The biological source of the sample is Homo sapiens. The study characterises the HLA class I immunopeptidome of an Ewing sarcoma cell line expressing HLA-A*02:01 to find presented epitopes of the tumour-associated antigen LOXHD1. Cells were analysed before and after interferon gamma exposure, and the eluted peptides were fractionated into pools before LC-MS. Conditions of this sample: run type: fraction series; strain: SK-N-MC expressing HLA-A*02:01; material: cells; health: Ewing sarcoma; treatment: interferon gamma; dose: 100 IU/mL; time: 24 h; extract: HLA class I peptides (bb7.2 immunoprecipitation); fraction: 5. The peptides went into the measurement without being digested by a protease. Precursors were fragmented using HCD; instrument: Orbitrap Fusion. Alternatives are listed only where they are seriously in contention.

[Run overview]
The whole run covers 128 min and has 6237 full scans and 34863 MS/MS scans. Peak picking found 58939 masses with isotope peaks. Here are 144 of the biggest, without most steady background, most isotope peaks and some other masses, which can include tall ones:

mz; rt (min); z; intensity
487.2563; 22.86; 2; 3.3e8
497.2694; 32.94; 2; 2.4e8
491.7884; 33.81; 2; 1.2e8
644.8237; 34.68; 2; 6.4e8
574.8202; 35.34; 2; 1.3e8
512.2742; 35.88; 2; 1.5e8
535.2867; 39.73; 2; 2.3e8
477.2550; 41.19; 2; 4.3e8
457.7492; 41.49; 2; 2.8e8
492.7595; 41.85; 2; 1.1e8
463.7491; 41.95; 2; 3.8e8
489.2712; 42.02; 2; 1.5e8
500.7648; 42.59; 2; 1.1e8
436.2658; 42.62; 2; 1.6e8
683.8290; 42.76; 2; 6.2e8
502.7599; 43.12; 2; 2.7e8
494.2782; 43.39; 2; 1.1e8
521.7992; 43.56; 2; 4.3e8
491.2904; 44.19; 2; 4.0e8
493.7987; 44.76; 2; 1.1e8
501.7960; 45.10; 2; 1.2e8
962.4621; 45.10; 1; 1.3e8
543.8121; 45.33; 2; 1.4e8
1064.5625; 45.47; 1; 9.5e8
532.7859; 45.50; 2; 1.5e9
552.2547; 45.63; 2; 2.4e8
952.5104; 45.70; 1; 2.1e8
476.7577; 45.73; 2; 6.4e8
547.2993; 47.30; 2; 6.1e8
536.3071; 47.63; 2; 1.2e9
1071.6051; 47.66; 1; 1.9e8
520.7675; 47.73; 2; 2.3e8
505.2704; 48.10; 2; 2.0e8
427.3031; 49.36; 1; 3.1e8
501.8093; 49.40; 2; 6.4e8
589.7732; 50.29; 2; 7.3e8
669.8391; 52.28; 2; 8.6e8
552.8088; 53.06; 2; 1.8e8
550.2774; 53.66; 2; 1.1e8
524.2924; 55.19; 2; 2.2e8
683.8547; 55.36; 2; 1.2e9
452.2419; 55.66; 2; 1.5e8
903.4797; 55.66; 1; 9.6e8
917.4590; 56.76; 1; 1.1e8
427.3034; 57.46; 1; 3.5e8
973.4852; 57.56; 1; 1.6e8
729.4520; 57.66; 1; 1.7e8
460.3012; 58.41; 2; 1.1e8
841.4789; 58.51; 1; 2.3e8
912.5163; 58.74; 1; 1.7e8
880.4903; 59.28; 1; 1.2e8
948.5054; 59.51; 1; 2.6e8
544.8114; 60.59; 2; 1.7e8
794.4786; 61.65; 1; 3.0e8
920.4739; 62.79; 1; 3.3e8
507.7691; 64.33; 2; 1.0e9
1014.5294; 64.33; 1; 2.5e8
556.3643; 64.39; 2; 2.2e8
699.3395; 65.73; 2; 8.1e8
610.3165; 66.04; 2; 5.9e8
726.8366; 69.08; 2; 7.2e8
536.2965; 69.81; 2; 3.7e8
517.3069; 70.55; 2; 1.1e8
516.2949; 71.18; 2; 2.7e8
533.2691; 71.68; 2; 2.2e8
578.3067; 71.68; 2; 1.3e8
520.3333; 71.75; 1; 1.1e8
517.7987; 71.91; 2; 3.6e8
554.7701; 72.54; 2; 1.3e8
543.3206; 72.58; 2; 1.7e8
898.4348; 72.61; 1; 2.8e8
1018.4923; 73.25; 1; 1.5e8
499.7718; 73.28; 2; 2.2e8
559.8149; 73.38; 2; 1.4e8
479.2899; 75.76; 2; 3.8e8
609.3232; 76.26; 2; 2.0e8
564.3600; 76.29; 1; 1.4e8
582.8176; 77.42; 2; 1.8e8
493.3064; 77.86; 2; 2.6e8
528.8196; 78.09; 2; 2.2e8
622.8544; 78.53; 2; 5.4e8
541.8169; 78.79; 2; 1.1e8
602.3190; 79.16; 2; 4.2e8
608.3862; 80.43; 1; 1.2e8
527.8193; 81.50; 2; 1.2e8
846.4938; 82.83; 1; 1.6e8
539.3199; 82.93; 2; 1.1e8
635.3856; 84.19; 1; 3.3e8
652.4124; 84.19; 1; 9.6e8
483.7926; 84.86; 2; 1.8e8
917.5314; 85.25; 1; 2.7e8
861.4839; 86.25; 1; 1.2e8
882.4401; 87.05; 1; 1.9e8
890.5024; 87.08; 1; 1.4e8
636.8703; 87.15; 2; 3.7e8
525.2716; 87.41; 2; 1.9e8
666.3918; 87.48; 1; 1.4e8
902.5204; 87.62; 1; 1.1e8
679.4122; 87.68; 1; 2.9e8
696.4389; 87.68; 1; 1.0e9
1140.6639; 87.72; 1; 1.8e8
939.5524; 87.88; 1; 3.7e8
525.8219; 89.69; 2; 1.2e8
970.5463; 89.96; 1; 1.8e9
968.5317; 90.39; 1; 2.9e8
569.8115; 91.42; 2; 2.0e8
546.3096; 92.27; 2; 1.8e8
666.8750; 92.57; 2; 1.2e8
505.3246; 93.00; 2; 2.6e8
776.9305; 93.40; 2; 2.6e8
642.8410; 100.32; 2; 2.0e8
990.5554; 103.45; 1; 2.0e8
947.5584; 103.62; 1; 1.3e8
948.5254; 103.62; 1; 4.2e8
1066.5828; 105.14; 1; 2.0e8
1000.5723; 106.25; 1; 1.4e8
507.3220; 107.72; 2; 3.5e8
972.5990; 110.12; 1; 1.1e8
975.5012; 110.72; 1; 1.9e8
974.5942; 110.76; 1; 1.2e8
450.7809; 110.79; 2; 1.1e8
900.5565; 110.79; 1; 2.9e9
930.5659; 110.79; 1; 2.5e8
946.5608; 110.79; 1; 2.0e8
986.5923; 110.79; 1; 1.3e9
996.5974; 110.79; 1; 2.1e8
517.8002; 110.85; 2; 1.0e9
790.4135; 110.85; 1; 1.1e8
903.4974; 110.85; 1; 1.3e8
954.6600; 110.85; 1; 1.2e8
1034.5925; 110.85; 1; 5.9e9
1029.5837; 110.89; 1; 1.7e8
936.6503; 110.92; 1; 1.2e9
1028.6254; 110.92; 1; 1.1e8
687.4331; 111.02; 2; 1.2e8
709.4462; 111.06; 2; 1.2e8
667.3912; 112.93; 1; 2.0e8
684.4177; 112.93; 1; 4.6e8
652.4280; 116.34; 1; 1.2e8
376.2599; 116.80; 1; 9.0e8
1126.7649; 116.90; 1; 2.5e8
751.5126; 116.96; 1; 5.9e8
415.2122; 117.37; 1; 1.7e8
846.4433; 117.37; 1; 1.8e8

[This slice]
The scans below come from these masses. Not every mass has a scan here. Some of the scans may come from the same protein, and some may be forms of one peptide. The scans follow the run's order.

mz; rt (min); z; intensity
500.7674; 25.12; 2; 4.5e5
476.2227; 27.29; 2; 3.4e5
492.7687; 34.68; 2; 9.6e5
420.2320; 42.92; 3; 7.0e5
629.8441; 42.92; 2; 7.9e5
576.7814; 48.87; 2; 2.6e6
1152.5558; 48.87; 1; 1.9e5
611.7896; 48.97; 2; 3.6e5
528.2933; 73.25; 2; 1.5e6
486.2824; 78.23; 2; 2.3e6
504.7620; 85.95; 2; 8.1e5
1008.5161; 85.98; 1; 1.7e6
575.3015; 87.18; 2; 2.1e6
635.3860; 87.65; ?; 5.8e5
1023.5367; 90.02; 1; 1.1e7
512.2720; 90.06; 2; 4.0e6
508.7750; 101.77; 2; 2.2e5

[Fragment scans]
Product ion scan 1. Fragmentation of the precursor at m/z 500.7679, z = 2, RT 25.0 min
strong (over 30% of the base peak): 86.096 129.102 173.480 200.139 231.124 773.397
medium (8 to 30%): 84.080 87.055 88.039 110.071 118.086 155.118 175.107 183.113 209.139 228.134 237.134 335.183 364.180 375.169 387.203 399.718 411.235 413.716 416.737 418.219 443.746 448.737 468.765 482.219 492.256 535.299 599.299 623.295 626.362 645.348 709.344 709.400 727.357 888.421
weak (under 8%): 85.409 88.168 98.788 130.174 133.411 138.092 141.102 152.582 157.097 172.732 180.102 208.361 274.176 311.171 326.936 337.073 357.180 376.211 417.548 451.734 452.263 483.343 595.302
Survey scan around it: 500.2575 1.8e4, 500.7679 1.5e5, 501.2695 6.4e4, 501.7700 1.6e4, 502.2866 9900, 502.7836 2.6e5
Sequence: NLM[+15.9949]SKHVGV (secure)
Peaks accounted for:
84.080 → immonium K-NH3
86.096 → immonium L/I
87.055 → a1
110.071 → immonium H
118.086 → y1
157.097 → y2-H2O
175.107 → y2
200.139 → a2
209.139 → internal HV-CO
228.134 → b2
237.134 → internal HV
274.176 → y3
311.171 → b3-CH4SO
364.180 → b6++
375.169 → b3
387.203 → y7++
411.235 → y4
413.716 → b7++
443.746 → y8++
452.263 → internal SKHV
468.765 → parent-CH4SO++
492.256 → parent-NH3++
626.362 → y6
709.344 → b6-H2O
709.400 → y7-CH4SO
727.357 → b6
773.397 → y7

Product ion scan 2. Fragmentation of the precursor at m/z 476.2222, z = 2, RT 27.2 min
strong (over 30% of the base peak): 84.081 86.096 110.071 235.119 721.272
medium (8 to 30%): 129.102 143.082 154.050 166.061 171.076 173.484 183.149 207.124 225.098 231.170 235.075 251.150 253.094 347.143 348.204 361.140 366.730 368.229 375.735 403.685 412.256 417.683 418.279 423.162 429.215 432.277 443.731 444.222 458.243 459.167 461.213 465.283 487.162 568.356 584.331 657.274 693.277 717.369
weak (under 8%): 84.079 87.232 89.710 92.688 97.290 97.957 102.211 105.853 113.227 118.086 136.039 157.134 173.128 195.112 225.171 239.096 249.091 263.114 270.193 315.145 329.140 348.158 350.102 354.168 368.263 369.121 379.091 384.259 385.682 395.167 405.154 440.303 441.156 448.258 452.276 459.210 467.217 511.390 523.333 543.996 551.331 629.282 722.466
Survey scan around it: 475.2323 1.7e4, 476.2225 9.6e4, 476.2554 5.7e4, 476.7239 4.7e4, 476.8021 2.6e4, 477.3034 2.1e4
Sequence: SM[+15.9949]DHPHLV (secure)
Peaks accounted for:
86.096 → immonium L/I
110.071 → immonium H
118.086 → y1
171.076 → b2-CH4SO
231.170 → y2
235.075 → b2
348.204 → internal PHL
350.102 → b3
361.140 → b6++
368.229 → y3
417.683 → b7++
423.162 → b4-CH4SO
444.222 → parent-CH4SO++
459.167 → a4
465.283 → y4
467.217 → parent-H2O++
487.162 → b4
657.274 → b6-CH4SO
693.277 → a6
717.369 → y6
721.272 → b6

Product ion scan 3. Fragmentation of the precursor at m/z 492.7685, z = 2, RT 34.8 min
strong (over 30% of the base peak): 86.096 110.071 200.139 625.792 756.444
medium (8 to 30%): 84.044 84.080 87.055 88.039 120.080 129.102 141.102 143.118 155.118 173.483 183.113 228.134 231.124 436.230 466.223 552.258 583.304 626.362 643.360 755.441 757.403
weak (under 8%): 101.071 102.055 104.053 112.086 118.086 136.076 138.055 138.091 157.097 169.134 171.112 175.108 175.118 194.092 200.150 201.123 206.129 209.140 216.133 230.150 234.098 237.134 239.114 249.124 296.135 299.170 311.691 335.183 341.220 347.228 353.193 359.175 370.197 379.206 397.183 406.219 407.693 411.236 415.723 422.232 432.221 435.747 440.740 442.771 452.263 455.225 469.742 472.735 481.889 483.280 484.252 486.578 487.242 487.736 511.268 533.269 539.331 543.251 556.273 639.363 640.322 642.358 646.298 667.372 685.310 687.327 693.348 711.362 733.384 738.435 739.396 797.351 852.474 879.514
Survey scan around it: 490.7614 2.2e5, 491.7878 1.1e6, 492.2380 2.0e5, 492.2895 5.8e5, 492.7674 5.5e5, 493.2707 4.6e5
Against scan 1, this peptide measures about 16.00 Da lighter. The peaks in common include that scan's b2, y1, y2, y4 and y6. Shifted by that mass, divided by the ion's charge: scan 1's b3 to 359.175, b6 to 711.362, y7 to 757.403, y7++ to 379.206, y8++ to 435.747.
Sequence: NLMSKHVGV (secure)
Peaks accounted for:
84.080 → immonium K-NH3
86.096 → immonium L/I
87.055 → a1
104.053 → immonium M
110.071 → immonium H
118.086 → y1
157.097 → y2-H2O
175.108 → y2
200.139 → a2
228.134 → b2
335.183 → internal SKH-H2O
353.193 → internal SKH
359.175 → b3
370.197 → y7-H2O++
379.206 → y7++
411.236 → y4
435.747 → y8++
452.263 → internal SKHV
484.252 → parent-NH3++
539.331 → y5
626.362 → y6
693.348 → b6-H2O
711.362 → b6
739.396 → y7-H2O
757.403 → y7
852.474 → y8-H2O
Likely interfering peptide: NILGTHTKV (2+, m/z 491.79): b3 341.220, y3 347.228, y6 642.358, y7 755.441

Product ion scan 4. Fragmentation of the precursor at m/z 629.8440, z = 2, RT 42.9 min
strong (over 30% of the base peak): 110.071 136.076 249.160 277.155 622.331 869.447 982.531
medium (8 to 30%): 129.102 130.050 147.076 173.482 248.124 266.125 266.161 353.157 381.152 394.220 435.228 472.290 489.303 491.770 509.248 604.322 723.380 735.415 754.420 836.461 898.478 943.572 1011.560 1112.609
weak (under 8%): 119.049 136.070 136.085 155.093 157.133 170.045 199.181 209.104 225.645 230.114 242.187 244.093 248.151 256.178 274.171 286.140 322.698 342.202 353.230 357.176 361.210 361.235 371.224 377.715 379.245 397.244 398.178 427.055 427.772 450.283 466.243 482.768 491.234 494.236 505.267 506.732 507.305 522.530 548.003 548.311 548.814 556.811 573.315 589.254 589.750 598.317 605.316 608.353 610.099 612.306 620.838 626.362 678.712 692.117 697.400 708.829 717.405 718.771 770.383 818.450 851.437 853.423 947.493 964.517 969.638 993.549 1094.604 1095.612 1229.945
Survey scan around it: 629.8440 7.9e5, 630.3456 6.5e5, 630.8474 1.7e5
Sequence: YLIDGAHKITQ (secure)
Peaks accounted for:
110.071 → immonium H
130.050 → y1-NH3
136.076 → immonium Y
147.076 → y1
209.104 → internal AH
230.114 → y2-H2O
242.187 → internal KI
244.093 → internal DGA
248.124 → y2
249.160 → a2
266.125 → internal GAH
266.161 → internal HK
277.155 → b2
286.140 → internal IDG
342.202 → internal LID
357.176 → internal IDGA
361.210 → y3
377.715 → y7++
379.245 → internal HKI
381.152 → internal DGAH
394.220 → internal GAHK
435.228 → y8++
450.283 → internal AHKI
482.768 → y9-H2O++
489.303 → y4
491.770 → y9++
505.267 → b4
548.311 → y10++
556.811 → b10++
608.353 → y5-H2O
620.838 → parent-H2O++
626.362 → y5
697.400 → y6
754.420 → y7
770.383 → b7
851.437 → y8-H2O
869.447 → y8
898.478 → b8
964.517 → y9-H2O
982.531 → y9
993.549 → b9-H2O
1011.560 → b9
1094.604 → b10-H2O
1095.612 → y10
1112.609 → b10

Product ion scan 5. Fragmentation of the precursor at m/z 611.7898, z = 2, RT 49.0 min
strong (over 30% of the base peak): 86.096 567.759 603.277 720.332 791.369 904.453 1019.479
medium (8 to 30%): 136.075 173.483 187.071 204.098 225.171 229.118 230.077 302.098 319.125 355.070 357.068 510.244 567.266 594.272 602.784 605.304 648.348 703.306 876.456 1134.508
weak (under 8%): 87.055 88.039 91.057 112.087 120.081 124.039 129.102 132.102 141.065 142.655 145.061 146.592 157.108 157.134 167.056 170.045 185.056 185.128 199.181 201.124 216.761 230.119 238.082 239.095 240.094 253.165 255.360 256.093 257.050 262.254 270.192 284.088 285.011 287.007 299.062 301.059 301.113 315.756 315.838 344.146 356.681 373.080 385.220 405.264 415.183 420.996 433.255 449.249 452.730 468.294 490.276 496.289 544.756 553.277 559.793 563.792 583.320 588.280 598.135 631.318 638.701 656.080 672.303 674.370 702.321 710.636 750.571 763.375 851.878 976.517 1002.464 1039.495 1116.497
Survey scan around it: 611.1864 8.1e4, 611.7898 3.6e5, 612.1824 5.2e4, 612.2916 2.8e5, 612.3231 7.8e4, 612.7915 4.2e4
Sequence: RLYGDDALDNA (secure)
Peaks accounted for:
86.096 → immonium L/I
87.055 → immonium N
88.039 → immonium D
112.087 → immonium R-NH3
136.075 → immonium Y
157.134 → internal AL-CO
185.128 → internal AL
187.071 → y2-NH3
201.124 → internal LD-CO
204.098 → y2
229.118 → internal LD
230.077 → internal DN
253.165 → b2-NH3
270.192 → b2
301.113 → y3-H2O
302.098 → y3-NH3
319.125 → y3
405.264 → a3
415.183 → y4-NH3
433.255 → b3
452.730 → b8++
490.276 → b4
510.244 → b9++
567.266 → b10++
588.280 → b5-NH3
602.784 → parent-H2O++
603.277 → parent-NH3++
605.304 → b5
702.321 → b6-H2O
703.306 → b6-NH3
720.332 → b6
763.375 → a7
791.369 → b7
876.456 → a8
904.453 → b8
1019.479 → b9
1116.497 → b10-NH3

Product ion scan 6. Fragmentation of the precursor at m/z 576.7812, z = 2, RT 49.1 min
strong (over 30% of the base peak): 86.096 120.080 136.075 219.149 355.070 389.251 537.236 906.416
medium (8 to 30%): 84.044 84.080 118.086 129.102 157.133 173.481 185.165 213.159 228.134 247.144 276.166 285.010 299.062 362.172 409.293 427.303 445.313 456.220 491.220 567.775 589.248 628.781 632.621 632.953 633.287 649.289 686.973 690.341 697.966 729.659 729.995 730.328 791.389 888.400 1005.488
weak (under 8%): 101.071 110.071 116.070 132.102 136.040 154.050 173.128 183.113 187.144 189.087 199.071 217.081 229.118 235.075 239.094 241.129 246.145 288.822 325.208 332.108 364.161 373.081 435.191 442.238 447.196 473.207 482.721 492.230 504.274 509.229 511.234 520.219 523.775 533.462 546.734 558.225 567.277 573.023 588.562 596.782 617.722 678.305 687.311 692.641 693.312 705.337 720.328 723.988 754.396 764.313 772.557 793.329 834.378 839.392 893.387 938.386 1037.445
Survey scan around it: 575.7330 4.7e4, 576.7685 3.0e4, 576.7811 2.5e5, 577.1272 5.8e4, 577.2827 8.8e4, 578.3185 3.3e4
Sequence: FVDTDADTRL (secure)
Peaks accounted for:
86.096 → immonium L/I
120.080 → immonium F
132.102 → y1
219.149 → a2
247.144 → b2
332.108 → internal DTD
362.172 → b3
389.251 → y3
504.274 → y4
511.234 → b9++
567.775 → parent-H2O++
649.289 → b6
690.341 → y6
764.313 → b7
791.389 → y7
888.400 → y8-H2O
906.416 → y8
1005.488 → y9

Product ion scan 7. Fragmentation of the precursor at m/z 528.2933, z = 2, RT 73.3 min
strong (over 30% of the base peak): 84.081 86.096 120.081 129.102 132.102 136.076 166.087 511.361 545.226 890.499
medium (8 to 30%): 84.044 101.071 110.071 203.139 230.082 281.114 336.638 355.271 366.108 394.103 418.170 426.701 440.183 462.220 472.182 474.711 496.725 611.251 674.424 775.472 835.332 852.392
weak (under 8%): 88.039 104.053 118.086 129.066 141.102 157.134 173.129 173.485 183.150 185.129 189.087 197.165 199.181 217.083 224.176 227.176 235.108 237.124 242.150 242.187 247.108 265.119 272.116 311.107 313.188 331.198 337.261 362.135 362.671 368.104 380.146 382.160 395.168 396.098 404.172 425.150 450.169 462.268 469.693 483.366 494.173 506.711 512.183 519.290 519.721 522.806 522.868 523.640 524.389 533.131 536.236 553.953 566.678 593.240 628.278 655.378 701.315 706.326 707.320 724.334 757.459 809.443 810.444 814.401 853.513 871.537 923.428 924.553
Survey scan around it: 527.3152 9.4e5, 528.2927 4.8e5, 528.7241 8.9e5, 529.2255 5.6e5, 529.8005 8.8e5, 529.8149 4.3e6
Sequence: KLIGVYTDF (secure)
Peaks accounted for:
84.081 → immonium K-NH3
86.096 → immonium L/I
88.039 → immonium D
120.081 → immonium F
136.076 → immonium Y
166.087 → y1
224.176 → b2-H2O
242.187 → b2
281.114 → y2
337.261 → b3-H2O
355.271 → b3
362.135 → internal YTD-H2O
380.146 → internal YTD
382.160 → y3
483.366 → a5
511.361 → b5
519.290 → parent-H2O++
545.226 → y4
674.424 → b6
701.315 → y6
757.459 → b7-H2O
775.472 → b7
814.401 → y7
890.499 → b8
Likely interfering peptide: YM[+15.9949]NSVIQAL (2+, m/z 527.77): y1 132.102, y2 203.139, b2 311.107, y3 331.198, b3 425.150, b4 512.183, b5 611.251, b6 724.334, b7 852.392, b8 923.428

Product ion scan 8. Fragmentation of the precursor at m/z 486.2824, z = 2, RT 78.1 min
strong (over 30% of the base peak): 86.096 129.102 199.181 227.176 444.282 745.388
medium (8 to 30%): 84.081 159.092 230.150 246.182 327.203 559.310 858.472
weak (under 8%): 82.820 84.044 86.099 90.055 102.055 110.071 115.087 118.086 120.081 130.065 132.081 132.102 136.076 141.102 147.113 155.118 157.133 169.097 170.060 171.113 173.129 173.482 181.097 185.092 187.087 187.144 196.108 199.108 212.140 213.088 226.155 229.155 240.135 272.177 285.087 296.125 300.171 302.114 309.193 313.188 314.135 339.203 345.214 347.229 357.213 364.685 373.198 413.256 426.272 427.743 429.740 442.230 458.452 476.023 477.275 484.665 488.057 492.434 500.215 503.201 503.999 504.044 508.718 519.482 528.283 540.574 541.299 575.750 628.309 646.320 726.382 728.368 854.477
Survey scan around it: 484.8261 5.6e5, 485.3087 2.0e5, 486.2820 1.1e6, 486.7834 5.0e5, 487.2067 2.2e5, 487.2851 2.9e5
Sequence: LLWDPTKV (secure)
Peaks accounted for:
84.081 → immonium K-NH3
86.096 → immonium L/I
118.086 → y1
159.092 → immonium W
171.113 → internal PT-CO
181.097 → internal PT-H2O
185.092 → internal DP-CO
199.108 → internal PT
199.181 → a2
212.140 → internal TK-H2O
213.088 → internal DP
227.176 → b2
229.155 → y2-NH3
230.150 → internal TK
246.182 → y2
272.177 → internal LW-CO
296.125 → internal DPT-H2O
300.171 → internal LW
302.114 → internal WD
309.193 → internal PTK-H2O
314.135 → internal DPT
327.203 → internal PTK
347.229 → y3
364.685 → y6-NH3++
373.198 → y6++
413.256 → b3
426.272 → y4-H2O
427.743 → b7++
429.740 → y7++
442.230 → internal DPTK
444.282 → y4
477.275 → parent-H2O++
500.215 → internal WDPT
528.283 → b4
541.299 → y5-H2O
559.310 → y5
726.382 → b6
728.368 → y6-NH3
745.388 → y6
854.477 → b7
858.472 → y7

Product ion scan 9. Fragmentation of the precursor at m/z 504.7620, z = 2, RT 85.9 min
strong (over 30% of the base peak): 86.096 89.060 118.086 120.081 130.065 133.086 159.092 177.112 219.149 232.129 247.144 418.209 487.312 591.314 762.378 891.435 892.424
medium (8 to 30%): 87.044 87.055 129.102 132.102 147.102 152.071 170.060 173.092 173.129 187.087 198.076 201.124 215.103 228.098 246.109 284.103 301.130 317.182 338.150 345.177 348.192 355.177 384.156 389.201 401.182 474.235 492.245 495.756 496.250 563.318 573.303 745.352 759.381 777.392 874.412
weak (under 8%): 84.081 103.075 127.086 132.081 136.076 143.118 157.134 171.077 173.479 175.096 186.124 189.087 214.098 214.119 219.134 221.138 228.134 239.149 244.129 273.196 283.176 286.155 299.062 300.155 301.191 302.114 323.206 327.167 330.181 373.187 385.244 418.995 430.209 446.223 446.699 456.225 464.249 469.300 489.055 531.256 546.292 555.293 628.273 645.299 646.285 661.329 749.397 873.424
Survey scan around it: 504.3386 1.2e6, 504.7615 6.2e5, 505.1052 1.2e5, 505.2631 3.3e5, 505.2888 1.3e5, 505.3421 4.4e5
Sequence: FVTSGVWNV (secure)
Peaks accounted for:
87.055 → immonium N
118.086 → y1
120.081 → immonium F
159.092 → immonium W
171.077 → internal TS-H2O
173.129 → internal VT-CO
189.087 → internal TS
201.124 → internal VT
214.119 → y2-H2O
215.103 → y2-NH3
219.149 → a2
228.098 → internal TSG-H2O
232.129 → y2
244.129 → internal SGV
246.109 → internal TSG
247.144 → b2
286.155 → internal VW
301.130 → internal WN
330.181 → b3-H2O
345.177 → internal VTSG
348.192 → b3
401.182 → y3-NH3
418.209 → y3
430.209 → internal SGVW
464.249 → a5
474.235 → b5-H2O
492.245 → b5
495.756 → parent-H2O++
496.250 → parent-NH3++
563.318 → a6
573.303 → b6-H2O
591.314 → b6
661.329 → y6
745.352 → y7-NH3
749.397 → a7
759.381 → b7-H2O
762.378 → y7
777.392 → b7
873.424 → b8-H2O
874.412 → b8-NH3
891.435 → b8

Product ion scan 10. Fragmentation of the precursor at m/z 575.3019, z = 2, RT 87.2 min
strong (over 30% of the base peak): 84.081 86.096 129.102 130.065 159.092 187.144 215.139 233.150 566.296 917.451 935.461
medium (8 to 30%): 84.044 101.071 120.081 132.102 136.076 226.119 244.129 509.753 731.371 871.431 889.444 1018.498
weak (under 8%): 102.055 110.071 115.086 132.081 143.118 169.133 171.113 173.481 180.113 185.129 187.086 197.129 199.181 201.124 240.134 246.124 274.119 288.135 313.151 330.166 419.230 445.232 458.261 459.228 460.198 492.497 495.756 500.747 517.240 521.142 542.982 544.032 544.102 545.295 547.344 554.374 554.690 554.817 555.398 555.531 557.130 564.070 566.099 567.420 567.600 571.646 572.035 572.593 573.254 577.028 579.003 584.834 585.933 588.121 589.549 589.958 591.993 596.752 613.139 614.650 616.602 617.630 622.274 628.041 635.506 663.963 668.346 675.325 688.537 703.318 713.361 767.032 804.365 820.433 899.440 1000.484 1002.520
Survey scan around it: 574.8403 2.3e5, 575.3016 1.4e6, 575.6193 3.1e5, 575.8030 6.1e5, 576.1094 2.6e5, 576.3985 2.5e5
Sequence: TLDKSWWTL (secure)
Peaks accounted for:
84.081 → immonium K-NH3
86.096 → immonium L/I
132.102 → y1
159.092 → immonium W
187.144 → a2
197.129 → b2-H2O
215.139 → b2
233.150 → y2
244.129 → internal DK
246.124 → internal SW-CO
274.119 → internal SW
288.135 → internal WT
330.166 → b3
419.230 → y3
458.261 → b4
459.228 → b7++
460.198 → internal SWW
500.747 → b8-H2O++
509.753 → b8++
517.240 → internal DKSW
545.295 → b5
566.296 → parent-H2O++
713.361 → b6-H2O
731.371 → b6
820.433 → y6
899.440 → b7-H2O
917.451 → b7
935.461 → y7
1000.484 → b8-H2O
1018.498 → b8

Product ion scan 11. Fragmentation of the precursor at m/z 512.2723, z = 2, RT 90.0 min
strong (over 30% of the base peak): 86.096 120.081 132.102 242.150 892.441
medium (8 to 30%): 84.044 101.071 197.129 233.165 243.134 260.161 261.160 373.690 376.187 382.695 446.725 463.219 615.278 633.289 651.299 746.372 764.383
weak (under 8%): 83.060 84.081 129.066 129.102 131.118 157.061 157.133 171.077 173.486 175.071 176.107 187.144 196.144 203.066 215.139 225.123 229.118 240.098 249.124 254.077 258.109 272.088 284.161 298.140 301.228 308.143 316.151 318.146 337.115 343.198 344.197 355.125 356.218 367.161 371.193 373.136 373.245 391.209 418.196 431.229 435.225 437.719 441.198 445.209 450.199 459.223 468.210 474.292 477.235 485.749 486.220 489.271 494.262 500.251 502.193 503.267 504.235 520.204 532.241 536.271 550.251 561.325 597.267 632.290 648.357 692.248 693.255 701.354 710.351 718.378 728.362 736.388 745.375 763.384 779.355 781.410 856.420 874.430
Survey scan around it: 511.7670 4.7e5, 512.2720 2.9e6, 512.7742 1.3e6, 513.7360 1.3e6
Sequence: FLDSSTLQL (secure)
Peaks accounted for:
84.044 → immonium Q-NH3
86.096 → immonium L/I
101.071 → immonium Q
120.081 → immonium F
132.102 → y1
157.061 → internal SS-H2O
175.071 → internal SS
187.144 → internal TL-CO
197.129 → internal TL-H2O
203.066 → internal DS
215.139 → internal TL
229.118 → internal LD
233.165 → a2
242.150 → y2-H2O
243.134 → y2-NH3
260.161 → y2
261.160 → b2
298.140 → internal LDS-H2O
316.151 → internal LDS
343.198 → internal TLQ
356.218 → y3-NH3
373.245 → y3
376.187 → b3
435.225 → a4
445.209 → b4-H2O
463.219 → b4
474.292 → y4
503.267 → parent-H2O++
532.241 → b5-H2O
550.251 → b5
561.325 → y5
633.289 → b6-H2O
648.357 → y6
651.299 → b6
736.388 → a7
745.375 → y7-H2O
746.372 → b7-H2O
763.384 → y7
764.383 → b7
874.430 → b8-H2O
892.441 → b8

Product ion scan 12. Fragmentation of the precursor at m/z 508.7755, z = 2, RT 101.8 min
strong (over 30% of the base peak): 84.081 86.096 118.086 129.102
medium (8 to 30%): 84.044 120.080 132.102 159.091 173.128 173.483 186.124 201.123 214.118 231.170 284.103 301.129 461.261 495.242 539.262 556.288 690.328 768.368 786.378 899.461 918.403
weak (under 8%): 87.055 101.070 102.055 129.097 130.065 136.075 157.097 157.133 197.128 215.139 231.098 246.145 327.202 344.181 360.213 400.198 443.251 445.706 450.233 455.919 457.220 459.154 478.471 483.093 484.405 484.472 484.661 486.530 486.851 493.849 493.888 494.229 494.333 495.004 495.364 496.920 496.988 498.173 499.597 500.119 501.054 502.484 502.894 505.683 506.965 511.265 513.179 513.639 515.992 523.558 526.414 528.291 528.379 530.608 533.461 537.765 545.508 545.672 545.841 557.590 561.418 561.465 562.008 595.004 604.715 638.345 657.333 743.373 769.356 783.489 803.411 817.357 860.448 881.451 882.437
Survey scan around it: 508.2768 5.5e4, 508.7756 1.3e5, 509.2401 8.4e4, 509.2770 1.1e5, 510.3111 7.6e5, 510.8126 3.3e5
Sequence: GVWNVTELV (secure)
Peaks accounted for:
84.044 → immonium E-H2O
86.096 → immonium L/I
87.055 → immonium N
102.055 → immonium E
118.086 → y1
129.102 → a2
157.097 → b2
159.091 → immonium W
173.128 → internal VT-CO
186.124 → internal NV-CO
201.123 → internal VT
214.118 → internal NV
231.098 → internal TE
231.170 → y2
301.129 → internal WN
344.181 → internal TEL
360.213 → y3
400.198 → internal VWN
443.251 → y4-H2O
457.220 → b4
461.261 → y4
528.291 → a5
539.262 → b5-NH3
556.288 → b5
657.333 → b6
768.368 → b7-H2O
769.356 → b7-NH3
786.378 → b7
860.448 → y7
881.451 → b8-H2O
882.437 → b8-NH3
899.461 → b8

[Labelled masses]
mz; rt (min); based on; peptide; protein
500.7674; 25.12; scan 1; NLM[+15.9949]SKHVGV; ZBTB39
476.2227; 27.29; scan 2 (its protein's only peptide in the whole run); SM[+15.9949]DHPHLV; ERBB4 (rests on one peptide)
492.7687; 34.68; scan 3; NLMSKHVGV; ZBTB39
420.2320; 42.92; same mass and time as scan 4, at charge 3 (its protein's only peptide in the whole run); YLIDGAHKITQ; GSTM5 (or a close relative) (rests on one peptide)
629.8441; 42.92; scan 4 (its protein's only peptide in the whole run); YLIDGAHKITQ; GSTM5 (or a close relative) (rests on one peptide)
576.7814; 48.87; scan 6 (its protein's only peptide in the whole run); FVDTDADTRL; UCK2 (rests on one peptide)
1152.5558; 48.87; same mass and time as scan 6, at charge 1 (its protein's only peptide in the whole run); FVDTDADTRL; UCK2 (rests on one peptide)
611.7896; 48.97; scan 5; RLYGDDALDNA; XPO7
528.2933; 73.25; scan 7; KLIGVYTDF; NOL9
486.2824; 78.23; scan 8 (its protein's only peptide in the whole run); LLWDPTKV; BLVRB (rests on one peptide)
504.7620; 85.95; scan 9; FVTSGVWNV; NFIX
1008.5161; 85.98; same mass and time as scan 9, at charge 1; FVTSGVWNV; NFIX
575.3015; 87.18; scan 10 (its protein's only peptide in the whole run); TLDKSWWTL; EMP3 (rests on one peptide)
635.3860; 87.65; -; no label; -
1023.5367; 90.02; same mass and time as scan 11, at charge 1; FLDSSTLQL; XPO7
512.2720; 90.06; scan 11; FLDSSTLQL; XPO7
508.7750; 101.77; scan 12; GVWNVTELV; NFIX

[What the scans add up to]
- Scans 5 and 11: 2 peptides of Exportin-7 (XPO7, Q9UIA9). These scans cover residues 256-264 and 854-864 of its 1087 residues.
- Scans 9 and 12: 2 peptides of Nuclear factor 1 X-type (NFIX, Q14938). These scans cover residues 216-228 of its 502 residues.